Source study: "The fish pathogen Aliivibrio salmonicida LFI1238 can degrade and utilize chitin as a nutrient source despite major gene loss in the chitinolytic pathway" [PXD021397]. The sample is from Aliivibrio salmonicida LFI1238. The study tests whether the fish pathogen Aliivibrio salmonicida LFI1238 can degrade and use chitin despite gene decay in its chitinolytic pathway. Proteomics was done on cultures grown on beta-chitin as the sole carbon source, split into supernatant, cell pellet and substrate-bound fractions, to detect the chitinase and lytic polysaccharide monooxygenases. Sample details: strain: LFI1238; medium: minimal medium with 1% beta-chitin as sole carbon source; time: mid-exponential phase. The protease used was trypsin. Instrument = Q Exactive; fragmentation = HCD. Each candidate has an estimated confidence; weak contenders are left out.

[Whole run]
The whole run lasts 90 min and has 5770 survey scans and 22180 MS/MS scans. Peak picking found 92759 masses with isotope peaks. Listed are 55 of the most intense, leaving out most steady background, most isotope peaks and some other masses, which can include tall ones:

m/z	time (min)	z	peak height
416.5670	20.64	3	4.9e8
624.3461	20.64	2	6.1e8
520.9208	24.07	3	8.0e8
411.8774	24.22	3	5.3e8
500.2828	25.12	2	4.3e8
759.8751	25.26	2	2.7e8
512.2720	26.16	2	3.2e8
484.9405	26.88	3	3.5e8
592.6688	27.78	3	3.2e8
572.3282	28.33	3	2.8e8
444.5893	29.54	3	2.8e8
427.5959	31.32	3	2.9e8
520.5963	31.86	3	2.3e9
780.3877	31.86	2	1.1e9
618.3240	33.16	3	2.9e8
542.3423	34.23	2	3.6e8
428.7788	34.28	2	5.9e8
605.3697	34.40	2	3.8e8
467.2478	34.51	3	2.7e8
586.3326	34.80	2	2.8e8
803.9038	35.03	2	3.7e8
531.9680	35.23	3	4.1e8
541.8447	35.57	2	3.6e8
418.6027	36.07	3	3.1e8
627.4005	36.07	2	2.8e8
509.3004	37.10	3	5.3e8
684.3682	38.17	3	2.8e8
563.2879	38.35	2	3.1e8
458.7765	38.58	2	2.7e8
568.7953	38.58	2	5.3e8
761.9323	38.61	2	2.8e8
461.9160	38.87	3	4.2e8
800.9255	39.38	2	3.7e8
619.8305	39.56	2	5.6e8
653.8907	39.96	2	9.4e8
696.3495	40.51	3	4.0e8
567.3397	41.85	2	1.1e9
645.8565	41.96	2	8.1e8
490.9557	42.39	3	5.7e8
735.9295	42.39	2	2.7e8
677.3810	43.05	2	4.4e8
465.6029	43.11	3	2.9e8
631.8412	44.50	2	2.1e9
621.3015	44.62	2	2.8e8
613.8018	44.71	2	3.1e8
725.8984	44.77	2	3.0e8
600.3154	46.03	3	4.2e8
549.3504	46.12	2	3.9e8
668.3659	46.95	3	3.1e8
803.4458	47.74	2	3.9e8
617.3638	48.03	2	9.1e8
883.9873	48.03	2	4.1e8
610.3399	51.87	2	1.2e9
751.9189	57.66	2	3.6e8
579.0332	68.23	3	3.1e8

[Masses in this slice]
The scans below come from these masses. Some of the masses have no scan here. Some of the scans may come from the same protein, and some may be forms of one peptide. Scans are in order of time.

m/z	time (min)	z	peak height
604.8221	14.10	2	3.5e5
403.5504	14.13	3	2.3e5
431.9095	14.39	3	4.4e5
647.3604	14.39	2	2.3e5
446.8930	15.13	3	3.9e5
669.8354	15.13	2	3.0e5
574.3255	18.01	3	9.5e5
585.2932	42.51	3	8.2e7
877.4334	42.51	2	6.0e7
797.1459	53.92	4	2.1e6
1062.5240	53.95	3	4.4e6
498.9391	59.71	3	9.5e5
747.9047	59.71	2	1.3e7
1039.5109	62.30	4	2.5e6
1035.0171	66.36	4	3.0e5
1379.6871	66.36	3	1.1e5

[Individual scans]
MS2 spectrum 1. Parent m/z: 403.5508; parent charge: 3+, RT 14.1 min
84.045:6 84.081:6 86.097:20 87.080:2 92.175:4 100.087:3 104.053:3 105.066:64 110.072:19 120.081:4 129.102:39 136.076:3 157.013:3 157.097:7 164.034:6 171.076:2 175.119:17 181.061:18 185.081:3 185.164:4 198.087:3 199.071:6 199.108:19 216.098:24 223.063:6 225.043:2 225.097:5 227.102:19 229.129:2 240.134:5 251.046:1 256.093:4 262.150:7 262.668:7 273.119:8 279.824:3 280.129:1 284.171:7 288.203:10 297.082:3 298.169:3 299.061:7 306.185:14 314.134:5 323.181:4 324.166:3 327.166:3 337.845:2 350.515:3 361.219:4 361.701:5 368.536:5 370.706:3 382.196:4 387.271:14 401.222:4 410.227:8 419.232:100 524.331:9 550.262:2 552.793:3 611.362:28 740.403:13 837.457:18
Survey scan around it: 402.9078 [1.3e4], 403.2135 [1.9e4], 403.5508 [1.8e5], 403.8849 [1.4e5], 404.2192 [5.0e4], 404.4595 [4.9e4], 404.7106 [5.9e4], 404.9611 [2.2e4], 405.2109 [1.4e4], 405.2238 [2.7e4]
Putative IDs:
1. SQGVPESHVIR (confidence 0.99)
From: Oligopeptide transport system permease protein B (oppA, B6EH49)
Peak labels: y1 175.12, y2 288.20, y3 387.27, y4 524.33, y4^2 262.67, y5 611.36, y5^2 306.19, y6 740.40, y6^2 370.71, y7 837.46, y7^2 419.23, b2 216.10, b3 273.12, y6-H2O^2 361.70, y7-H2O^2 410.23, y10-NH3^2 552.79, b2-H2O 198.09, b2-NH3 199.07, b3-NH3 256.09, internal GV-CO 129.10, internal GV 157.10, internal PE-CO 199.11, internal SH 225.10, internal PE 227.10, internal PES 314.13, internal SHV 324.17, internal PESHV 550.26, imm. E-H2O 84.05, imm. L/I 86.10, imm. H 110.07

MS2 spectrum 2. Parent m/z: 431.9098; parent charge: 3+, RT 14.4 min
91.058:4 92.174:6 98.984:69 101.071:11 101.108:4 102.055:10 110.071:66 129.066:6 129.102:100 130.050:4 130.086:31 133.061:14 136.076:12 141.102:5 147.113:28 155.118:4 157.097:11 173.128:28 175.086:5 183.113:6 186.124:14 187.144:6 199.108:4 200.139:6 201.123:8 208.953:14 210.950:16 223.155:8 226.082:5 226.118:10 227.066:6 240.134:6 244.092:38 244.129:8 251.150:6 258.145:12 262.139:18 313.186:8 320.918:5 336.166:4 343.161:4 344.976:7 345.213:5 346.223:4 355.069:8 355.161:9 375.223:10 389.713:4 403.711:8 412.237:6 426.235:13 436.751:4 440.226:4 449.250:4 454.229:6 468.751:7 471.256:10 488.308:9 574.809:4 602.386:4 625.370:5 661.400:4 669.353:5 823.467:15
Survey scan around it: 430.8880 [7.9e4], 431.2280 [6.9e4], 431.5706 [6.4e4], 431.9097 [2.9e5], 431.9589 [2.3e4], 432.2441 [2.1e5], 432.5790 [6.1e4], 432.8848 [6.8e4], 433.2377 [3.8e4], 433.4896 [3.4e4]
Putative IDs:
1. KDQVPTHIIDK (confidence 0.99)
From: Probable transcriptional regulatory protein VSAL_II0141 (VSAL_II0141, B6EQC3)
Peak labels: y1 147.11, y2 262.14, y3 375.22, y4 488.31, y5 625.37, y5^2 313.19, y7 823.47, y7^2 412.24, b2 244.13, b4 471.26, b6 669.35, b7^2 403.71, y1-H2O 129.10, y1-NH3 130.09, b2-H2O 226.12, b3-NH3 355.16, b4-NH3 454.23, a1 101.11, precursor-NH3^3 426.24, internal PTH 336.17, internal DQV 343.16, internal PTHI 449.25, imm. Q 101.07, imm. H 110.07

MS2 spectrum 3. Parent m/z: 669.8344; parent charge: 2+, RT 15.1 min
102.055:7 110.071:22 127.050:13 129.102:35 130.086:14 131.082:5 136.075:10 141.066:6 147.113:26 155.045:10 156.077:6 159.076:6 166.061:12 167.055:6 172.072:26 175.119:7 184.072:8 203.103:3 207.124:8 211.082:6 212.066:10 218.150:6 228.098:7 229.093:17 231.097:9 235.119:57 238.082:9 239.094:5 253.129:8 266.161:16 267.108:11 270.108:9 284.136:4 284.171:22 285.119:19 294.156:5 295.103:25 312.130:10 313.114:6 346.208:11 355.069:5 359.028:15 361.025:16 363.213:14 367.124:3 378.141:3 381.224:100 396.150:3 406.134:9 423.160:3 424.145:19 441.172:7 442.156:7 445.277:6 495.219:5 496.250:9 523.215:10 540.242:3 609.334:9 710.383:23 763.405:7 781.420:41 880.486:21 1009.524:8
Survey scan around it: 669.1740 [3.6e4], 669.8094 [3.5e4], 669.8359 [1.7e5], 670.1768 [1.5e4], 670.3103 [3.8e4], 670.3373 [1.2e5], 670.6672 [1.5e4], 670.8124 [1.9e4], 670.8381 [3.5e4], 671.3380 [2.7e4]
Putative IDs:
1. GNGTEVATLDPHK (confidence 0.99)
From: Oligopeptide transport system permease protein B (oppA, B6EH49)
Peak labels: y1 147.11, y2 284.17, y3 381.22, y4 496.25, y5 609.33, y6 710.38, y7 781.42, y8 880.49, y9 1009.52, b2 172.07, b3 229.09, y1-H2O 129.10, y1-NH3 130.09, y2-H2O 266.16, y3-H2O 363.21, y7-H2O 763.41, b2-NH3 155.05, b3-H2O 211.08, b3-NH3 212.07, b4-H2O 312.13, b4-NH3 313.11, b5-H2O 441.17, b5-NH3 442.16, b6-H2O 540.24, internal GT-CO 131.08, internal GT-H2O 141.07, internal GT 159.08, internal TE-CO 203.10, internal PH-CO 207.12, internal TE 231.10, internal PH 235.12, imm. E 102.06, imm. H 110.07

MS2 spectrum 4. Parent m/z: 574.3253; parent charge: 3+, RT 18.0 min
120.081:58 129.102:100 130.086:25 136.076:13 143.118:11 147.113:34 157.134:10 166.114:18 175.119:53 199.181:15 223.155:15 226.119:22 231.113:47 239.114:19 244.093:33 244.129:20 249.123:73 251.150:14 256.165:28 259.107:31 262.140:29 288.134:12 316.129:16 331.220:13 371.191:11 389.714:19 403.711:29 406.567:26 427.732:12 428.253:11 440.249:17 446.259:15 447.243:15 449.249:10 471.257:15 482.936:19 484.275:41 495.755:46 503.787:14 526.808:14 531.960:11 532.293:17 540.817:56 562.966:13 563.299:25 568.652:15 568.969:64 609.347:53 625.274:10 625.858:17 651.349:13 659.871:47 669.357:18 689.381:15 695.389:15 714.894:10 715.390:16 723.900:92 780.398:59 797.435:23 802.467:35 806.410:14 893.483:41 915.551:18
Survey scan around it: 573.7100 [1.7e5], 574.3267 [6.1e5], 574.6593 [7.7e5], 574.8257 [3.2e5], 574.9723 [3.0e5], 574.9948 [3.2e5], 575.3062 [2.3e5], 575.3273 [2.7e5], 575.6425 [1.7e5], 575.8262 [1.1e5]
Relative to scan 2, this peptide measures about 427.25 Da heavier. Shared peaks include that scan's b2, b4, b6, b7^2, y1 and y2. Moved by the same mass, divided by the ion's charge: scan 2's y3 to 802.47 (y7 here), y4 to 915.55 (y8 here), y5^2 to 526.81 (y9^2 here), y7^2 to 625.86 (y11^2 here).
Putative IDs:
1. KDQVPTHIIDKAIDK (confidence 0.99)
From: Probable transcriptional regulatory protein VSAL_II0141 (VSAL_II0141, B6EQC3)
Peak labels: y1 147.11, y2 262.14, y4 446.26, y6 689.38, y7 802.47, y8 915.55, y9^2 526.81, y11^2 625.86, b2 244.13, b4 471.26, b6 669.36, b7 806.41, b7^2 403.71, y1-H2O 129.10, y1-NH3 130.09, y4-H2O 428.25, b2-H2O 226.12, b6-H2O 651.35, precursor-NH3^3 568.65, internal PTHI 449.25

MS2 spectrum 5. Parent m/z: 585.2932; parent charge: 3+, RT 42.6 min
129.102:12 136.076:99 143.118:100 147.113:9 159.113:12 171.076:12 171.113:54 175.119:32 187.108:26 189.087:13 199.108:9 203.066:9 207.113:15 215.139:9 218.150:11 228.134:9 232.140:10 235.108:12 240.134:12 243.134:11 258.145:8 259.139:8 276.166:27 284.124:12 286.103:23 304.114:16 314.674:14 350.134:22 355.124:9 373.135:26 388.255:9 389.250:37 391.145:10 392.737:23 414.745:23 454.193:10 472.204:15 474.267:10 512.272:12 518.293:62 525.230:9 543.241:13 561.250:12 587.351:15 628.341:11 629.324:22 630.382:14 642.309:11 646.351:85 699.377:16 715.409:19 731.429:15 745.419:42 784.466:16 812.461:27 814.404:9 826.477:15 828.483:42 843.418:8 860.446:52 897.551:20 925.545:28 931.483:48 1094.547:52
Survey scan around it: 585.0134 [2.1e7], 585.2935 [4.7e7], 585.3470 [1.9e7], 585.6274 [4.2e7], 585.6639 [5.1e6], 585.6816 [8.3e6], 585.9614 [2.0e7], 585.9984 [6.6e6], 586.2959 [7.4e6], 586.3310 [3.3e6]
Putative IDs:
1. AVSTDSVYADVQELTR (confidence 0.99)
From: Oligopeptide transport system permease protein B (oppA, B6EH49)
Peak labels: y1 175.12, y2 276.17, y3 389.25, y4 518.29, y5 646.35, y6 745.42, y7 860.45, y8 931.48, y9 1094.55, b2 171.11, b3 258.15, b6 561.25, y2-NH3 259.14, y5-H2O 628.34, y5-NH3 629.32, y5-H2O^2 314.67, y7-NH3 843.42, b3-H2O 240.13, b6-H2O 543.24, b7-H2O 642.31, a2 143.12, internal ST-H2O 171.08, internal ST 189.09, internal DS 203.07, internal YA-CO 207.11, internal LT 215.14, internal VQ 228.13, internal YA 235.11, internal EL 243.13, internal STD-H2O 286.10, internal STD 304.11, internal YAD 350.13, internal STDS 391.15, internal DVQE 472.20, imm. Y 136.08
Looks chimeric with: VSNIRELLPTLEAVAK (3+), giving y1 147.11, b2 187.11, y2 218.15, y4 388.26, y6 630.38, b6 699.38, y7 731.43, b7 812.46, y8 828.48, b8 925.55

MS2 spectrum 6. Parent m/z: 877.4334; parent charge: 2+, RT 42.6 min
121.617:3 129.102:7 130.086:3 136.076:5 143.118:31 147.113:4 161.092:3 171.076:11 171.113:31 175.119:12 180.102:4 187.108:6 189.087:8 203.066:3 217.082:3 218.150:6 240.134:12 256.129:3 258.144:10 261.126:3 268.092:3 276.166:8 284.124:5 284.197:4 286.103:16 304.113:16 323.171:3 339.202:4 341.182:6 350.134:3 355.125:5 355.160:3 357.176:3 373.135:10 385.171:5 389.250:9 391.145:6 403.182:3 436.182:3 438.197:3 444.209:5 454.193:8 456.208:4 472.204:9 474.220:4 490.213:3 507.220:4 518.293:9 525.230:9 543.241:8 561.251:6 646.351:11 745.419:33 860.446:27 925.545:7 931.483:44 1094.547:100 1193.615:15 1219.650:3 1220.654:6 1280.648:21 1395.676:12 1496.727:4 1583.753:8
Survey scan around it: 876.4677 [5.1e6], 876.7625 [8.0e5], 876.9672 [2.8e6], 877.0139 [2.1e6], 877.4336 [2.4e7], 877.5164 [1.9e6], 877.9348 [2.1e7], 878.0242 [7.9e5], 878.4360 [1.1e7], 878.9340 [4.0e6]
Same neutral mass as scan 5, in a different charge state and at about the same time. Recurring here: that scan's y2, y3, y4, y5, y6, y7, y8 and y9.
Putative IDs:
1. AVSTDSVYADVQELTR (confidence 0.99)
From: Oligopeptide transport system permease protein B (oppA, B6EH49)
Peak labels: y1 175.12, y2 276.17, y3 389.25, y4 518.29, y5 646.35, y6 745.42, y7 860.45, y8 931.48, y9 1094.55, y10 1193.62, y11 1280.65, y12 1395.68, y13 1496.73, y14 1583.75, b2 171.11, b3 258.14, b5 474.22, b6 561.25, b3-H2O 240.13, b4-H2O 341.18, b5-H2O 456.21, b6-H2O 543.24, a2 143.12, internal ST-CO 161.09, internal ST-H2O 171.08, internal VS 187.11, internal ST 189.09, internal DS 203.07, internal TD 217.08, internal STD-H2O 286.10, internal STD 304.11, internal YAD 350.13, internal VQE 357.18, internal STDS 391.15, internal VSTD 403.18, internal DVQE 472.20, imm. Y 136.08

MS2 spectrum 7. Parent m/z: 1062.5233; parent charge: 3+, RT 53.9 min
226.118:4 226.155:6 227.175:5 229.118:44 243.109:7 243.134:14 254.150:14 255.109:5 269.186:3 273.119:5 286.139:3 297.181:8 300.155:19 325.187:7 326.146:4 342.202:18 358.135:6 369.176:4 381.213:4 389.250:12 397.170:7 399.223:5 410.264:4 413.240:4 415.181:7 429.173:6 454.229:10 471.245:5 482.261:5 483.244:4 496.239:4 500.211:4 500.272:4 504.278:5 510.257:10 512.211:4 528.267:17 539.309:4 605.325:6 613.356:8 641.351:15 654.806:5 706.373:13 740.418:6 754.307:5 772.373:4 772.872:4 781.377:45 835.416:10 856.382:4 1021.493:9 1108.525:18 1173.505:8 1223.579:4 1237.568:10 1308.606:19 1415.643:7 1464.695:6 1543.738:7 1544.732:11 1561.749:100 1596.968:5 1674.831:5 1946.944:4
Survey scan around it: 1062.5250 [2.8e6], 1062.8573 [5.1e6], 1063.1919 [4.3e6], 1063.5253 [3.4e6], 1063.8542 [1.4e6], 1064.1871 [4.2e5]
Putative IDs:
1. DLLEGLVNQDAAGNTIPGVAESWETTDNKK (confidence 0.99)
From: Oligopeptide transport system permease protein B (oppA, B6EH49)
Peak labels: y3 389.25, y4 504.28, y5 605.33, y6 706.37, y7 835.42, y8 1021.49, y9 1108.53, y10 1237.57, y11 1308.61, y11^2 654.81, y13 1464.70, y14 1561.75, y14^2 781.38, y15 1674.83, y18 1946.94, y23^2 1223.58, b2 229.12, b3 342.20, b4 471.25, b5 528.27, b6 641.35, b7 740.42, y14-H2O 1543.74, y14-NH3 1544.73, y14-H2O^2 772.37, y14-NH3^2 772.87, b5-H2O 510.26, a5 500.27, a6 613.36, internal LL 227.18, internal NQ 243.11, internal LE 243.13, internal PGV 254.15, internal GNT-H2O 255.11, internal GNT 273.12, internal LEG 300.16, internal PGVA 325.19, internal NQD 358.14, internal EGLV 399.22, internal LLEG 413.24, internal NQDA 429.17, internal PGVAE 454.23

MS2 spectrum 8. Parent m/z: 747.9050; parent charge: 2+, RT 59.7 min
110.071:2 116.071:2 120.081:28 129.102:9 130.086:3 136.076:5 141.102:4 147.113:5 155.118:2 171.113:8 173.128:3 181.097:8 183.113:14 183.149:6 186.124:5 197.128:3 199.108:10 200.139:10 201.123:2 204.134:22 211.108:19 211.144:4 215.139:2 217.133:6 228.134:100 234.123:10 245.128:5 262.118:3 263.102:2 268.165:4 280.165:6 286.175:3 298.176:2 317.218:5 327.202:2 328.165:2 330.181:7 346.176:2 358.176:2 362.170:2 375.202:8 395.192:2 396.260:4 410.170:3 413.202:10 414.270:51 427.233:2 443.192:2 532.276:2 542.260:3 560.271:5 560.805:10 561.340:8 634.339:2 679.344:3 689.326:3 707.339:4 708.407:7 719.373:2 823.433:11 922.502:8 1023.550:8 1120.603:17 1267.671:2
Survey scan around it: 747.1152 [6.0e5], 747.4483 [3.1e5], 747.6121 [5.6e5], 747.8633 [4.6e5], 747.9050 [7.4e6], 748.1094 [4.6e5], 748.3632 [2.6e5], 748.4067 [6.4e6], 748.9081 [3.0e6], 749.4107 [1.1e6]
Putative IDs:
1. INFPTVDFFPLGK (confidence 0.99)
From: Membrane protein (VSAL_I1567, B6ELT4)
Peak labels: y1 147.11, y2 204.13, y3 317.22, y4 414.27, y5 561.34, y6 708.41, y7 823.43, y8 922.50, y9 1023.55, y10 1120.60, y10^2 560.81, y11 1267.67, y11^2 634.34, b2 228.13, b3 375.20, y1-H2O 129.10, y1-NH3 130.09, y2-H2O 186.12, y4-H2O 396.26, b2-NH3 211.11, b3-NH3 358.18, a2 200.14, internal LG 171.11, internal TV-CO 173.13, internal PT-H2O 181.10, internal TV-H2O 183.11, internal PL-CO 183.15, internal PT 199.11, internal TV 201.12, internal PL 211.14, internal FP-CO 217.13, internal NF-CO 234.12, internal FP 245.13, internal NF 262.12, internal DF 263.10, internal PLG 268.17, internal PTV-H2O 280.17, internal PTV 298.18, internal FPT-H2O 328.17, internal FPT 346.18, internal VDF 362.17, internal DFF 410.17, internal PTVD 413.20, internal PTVDF 560.27, internal PTVDFF 707.34, imm. F 120.08

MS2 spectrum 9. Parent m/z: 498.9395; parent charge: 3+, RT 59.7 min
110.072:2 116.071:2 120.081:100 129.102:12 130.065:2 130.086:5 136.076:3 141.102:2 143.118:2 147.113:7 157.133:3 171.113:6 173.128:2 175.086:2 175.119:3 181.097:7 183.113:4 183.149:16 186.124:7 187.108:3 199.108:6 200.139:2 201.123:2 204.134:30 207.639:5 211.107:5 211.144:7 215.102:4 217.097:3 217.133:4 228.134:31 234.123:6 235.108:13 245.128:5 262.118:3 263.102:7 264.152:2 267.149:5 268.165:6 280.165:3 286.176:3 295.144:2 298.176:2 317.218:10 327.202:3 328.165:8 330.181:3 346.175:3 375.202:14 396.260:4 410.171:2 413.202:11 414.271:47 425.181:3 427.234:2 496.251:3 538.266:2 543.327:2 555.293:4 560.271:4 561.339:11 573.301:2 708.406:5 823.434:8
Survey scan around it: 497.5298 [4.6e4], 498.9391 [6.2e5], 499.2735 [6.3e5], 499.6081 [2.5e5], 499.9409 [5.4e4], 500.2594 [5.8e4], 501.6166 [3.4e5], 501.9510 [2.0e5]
Same neutral mass as scan 8, at another charge and at about the same time. Recurring here: that scan's b3, y1, y2, y3, y4, y5, y6 and y7.
Putative IDs:
1. INFPTVDFFPLGK (confidence 0.99)
From: Membrane protein (VSAL_I1567, B6ELT4)
Peak labels: y1 147.11, y2 204.13, y3 317.22, y4 414.27, y4^2 207.64, y5 561.34, y6 708.41, y7 823.43, b2 228.13, b3 375.20, b5 573.30, y1-H2O 129.10, y1-NH3 130.09, y2-H2O 186.12, y2-NH3 187.11, y4-H2O 396.26, b2-NH3 211.11, b5-H2O 555.29, a2 200.14, internal LG-CO 143.12, internal LG 171.11, internal TV-CO 173.13, internal PT-H2O 181.10, internal TV-H2O 183.11, internal PL-CO 183.15, internal PT 199.11, internal TV 201.12, internal PL 211.14, internal VD 215.10, internal FP-CO 217.13, internal NF-CO 234.12, internal DF-CO 235.11, internal FP 245.13, internal NF 262.12, internal DF 263.10, internal FF-CO 267.15, internal PLG 268.17, internal PTV-H2O 280.17, internal FF 295.14, internal PTV 298.18, internal FPT-H2O 328.17, internal FPT 346.18, internal DFF 410.17, internal PTVD 413.20, internal PTVDF 560.27, imm. F 120.08

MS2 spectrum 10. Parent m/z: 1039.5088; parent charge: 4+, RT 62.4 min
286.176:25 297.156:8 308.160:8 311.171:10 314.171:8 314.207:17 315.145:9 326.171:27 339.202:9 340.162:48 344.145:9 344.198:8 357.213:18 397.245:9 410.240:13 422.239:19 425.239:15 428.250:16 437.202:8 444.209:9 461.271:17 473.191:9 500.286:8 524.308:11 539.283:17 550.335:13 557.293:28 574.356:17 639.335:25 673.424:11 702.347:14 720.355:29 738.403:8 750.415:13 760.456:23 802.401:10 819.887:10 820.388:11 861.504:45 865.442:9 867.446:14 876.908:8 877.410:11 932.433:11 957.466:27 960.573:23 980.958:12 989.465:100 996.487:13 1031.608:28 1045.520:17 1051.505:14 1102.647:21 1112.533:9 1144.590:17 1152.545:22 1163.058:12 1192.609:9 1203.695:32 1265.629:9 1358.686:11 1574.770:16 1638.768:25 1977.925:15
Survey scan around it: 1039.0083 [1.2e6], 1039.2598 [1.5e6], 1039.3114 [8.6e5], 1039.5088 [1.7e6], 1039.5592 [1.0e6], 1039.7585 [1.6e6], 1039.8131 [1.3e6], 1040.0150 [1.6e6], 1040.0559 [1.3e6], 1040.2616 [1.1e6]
Putative IDs:
1. TALAAEYPDLVVDVEEITFVPQNPM[+15.9949]EITGEDAEKFQK at M+2 (confidence 0.99)
From: Probable transcriptional regulatory protein VSAL_II0141 (VSAL_II0141, B6EQC3)
Peak labels: y3 422.24, y4 550.34, y6 750.42, y7 865.44, y9 1051.51, y10 1152.55, y11 1265.63, y14 1638.77, y14^2 819.89, y15^2 876.91, y17 1977.93, y17^2 989.47, y19^2 1112.53, y20^2 1163.06, b3 286.18, b4 357.21, b5 428.25, b6 557.29, b7 720.36, b9 932.43, b10 1045.52, b11 1144.59, b13 1358.69, y14-CH4SO 1574.77, y17-CH4SO^2 957.47, y17-NH3^2 980.96, b4-H2O 339.20, b5-H2O 410.24, b6-H2O 539.28, b7-H2O 702.35, internal VVD 314.17, internal PDL 326.17, internal PQN 340.16, internal DVE 344.15, internal FVP 344.20, internal PDLV 425.24, internal DAEK 444.21, internal DVEE 473.19, internal PDLVV 524.31, internal PDLVVD 639.34, y14^2 13C 820.39, y15^2 13C 877.41

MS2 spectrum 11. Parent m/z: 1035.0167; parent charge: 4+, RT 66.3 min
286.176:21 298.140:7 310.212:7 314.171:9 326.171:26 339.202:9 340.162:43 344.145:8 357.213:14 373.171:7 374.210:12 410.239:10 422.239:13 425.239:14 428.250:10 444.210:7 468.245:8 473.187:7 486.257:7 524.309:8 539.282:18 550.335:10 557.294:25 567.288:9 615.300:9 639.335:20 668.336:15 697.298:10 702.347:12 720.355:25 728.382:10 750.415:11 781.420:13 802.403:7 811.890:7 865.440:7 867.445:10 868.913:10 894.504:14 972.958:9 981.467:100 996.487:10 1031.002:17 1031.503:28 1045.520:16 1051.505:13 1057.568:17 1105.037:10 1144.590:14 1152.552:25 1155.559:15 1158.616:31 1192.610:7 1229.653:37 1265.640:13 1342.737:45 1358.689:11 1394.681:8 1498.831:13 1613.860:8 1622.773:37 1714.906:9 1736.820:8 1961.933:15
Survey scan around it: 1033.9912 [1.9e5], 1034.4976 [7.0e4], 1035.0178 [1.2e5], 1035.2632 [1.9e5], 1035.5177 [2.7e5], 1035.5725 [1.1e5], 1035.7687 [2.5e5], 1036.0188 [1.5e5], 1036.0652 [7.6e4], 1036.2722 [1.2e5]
Putative IDs:
1. TALAAEYPDLVVDVEEITFVPQNPMEITGEDAEKFQK (confidence 0.99)
From: Probable transcriptional regulatory protein VSAL_II0141 (VSAL_II0141, B6EQC3)
Peak labels: y3 422.24, y4 550.34, y6 750.42, y7 865.44, y9 1051.51, y10 1152.55, y11 1265.64, y12 1394.68, y14 1622.77, y14^2 811.89, y15 1736.82, y15^2 868.91, y17 1961.93, y17^2 981.47, y18^2 1031.00, y27^3 1031.50, b3 286.18, b4 357.21, b5 428.25, b6 557.29, b7 720.36, b10 1045.52, b11 1144.59, b13 1358.69, y17-NH3^2 972.96, b4-H2O 339.20, b5-H2O 410.24, b6-H2O 539.28, b7-H2O 702.35, internal VVD 314.17, internal PDL 326.17, internal PQN 340.16, internal DVE 344.15, internal PDLV 425.24, internal DAEK 444.21, internal DVEE 473.19, internal PDLVV 524.31, internal PDLVVD 639.34, internal PQNPME 697.30

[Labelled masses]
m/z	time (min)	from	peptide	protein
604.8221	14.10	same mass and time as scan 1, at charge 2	SQGVPESHVIR	oppA
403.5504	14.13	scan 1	SQGVPESHVIR	oppA
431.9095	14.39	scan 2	KDQVPTHIIDK	VSAL_II0141
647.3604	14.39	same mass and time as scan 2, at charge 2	KDQVPTHIIDK	VSAL_II0141
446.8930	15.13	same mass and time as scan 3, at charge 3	GNGTEVATLDPHK	oppA
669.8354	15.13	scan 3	GNGTEVATLDPHK	oppA
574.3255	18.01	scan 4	KDQVPTHIIDKAIDK	VSAL_II0141
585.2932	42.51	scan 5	AVSTDSVYADVQELTR	oppA
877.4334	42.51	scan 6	AVSTDSVYADVQELTR	oppA
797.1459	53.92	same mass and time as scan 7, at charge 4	DLLEGLVNQDAAGNTIPGVAESWETTDNKK	oppA
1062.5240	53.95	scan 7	DLLEGLVNQDAAGNTIPGVAESWETTDNKK	oppA
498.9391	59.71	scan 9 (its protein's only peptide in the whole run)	INFPTVDFFPLGK	Membrane protein (B6ELT4) (rests on one peptide)
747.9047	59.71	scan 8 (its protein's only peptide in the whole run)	INFPTVDFFPLGK	Membrane protein (B6ELT4) (rests on one peptide)
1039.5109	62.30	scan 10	TALAAEYPDLVVDVEEITFVPQNPM[+15.9949]EITGEDAEKFQK at M+2	VSAL_II0141
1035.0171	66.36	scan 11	TALAAEYPDLVVDVEEITFVPQNPMEITGEDAEKFQK	VSAL_II0141
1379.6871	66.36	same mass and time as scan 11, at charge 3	TALAAEYPDLVVDVEEITFVPQNPMEITGEDAEKFQK	VSAL_II0141

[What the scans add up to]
- Scans 1, 3, 5, 6 and 7: 4 peptides of Oligopeptide transport system permease protein B (oppA, B6EH49). These scans cover residues 40-109 of its 554 residues.
- Scans 2, 4, 10 and 11: 3 peptides of Probable transcriptional regulatory protein VSAL_II0141 (VSAL_II0141, B6EQC3). These scans cover residues 56-70 and 182-218 of its 240 residues.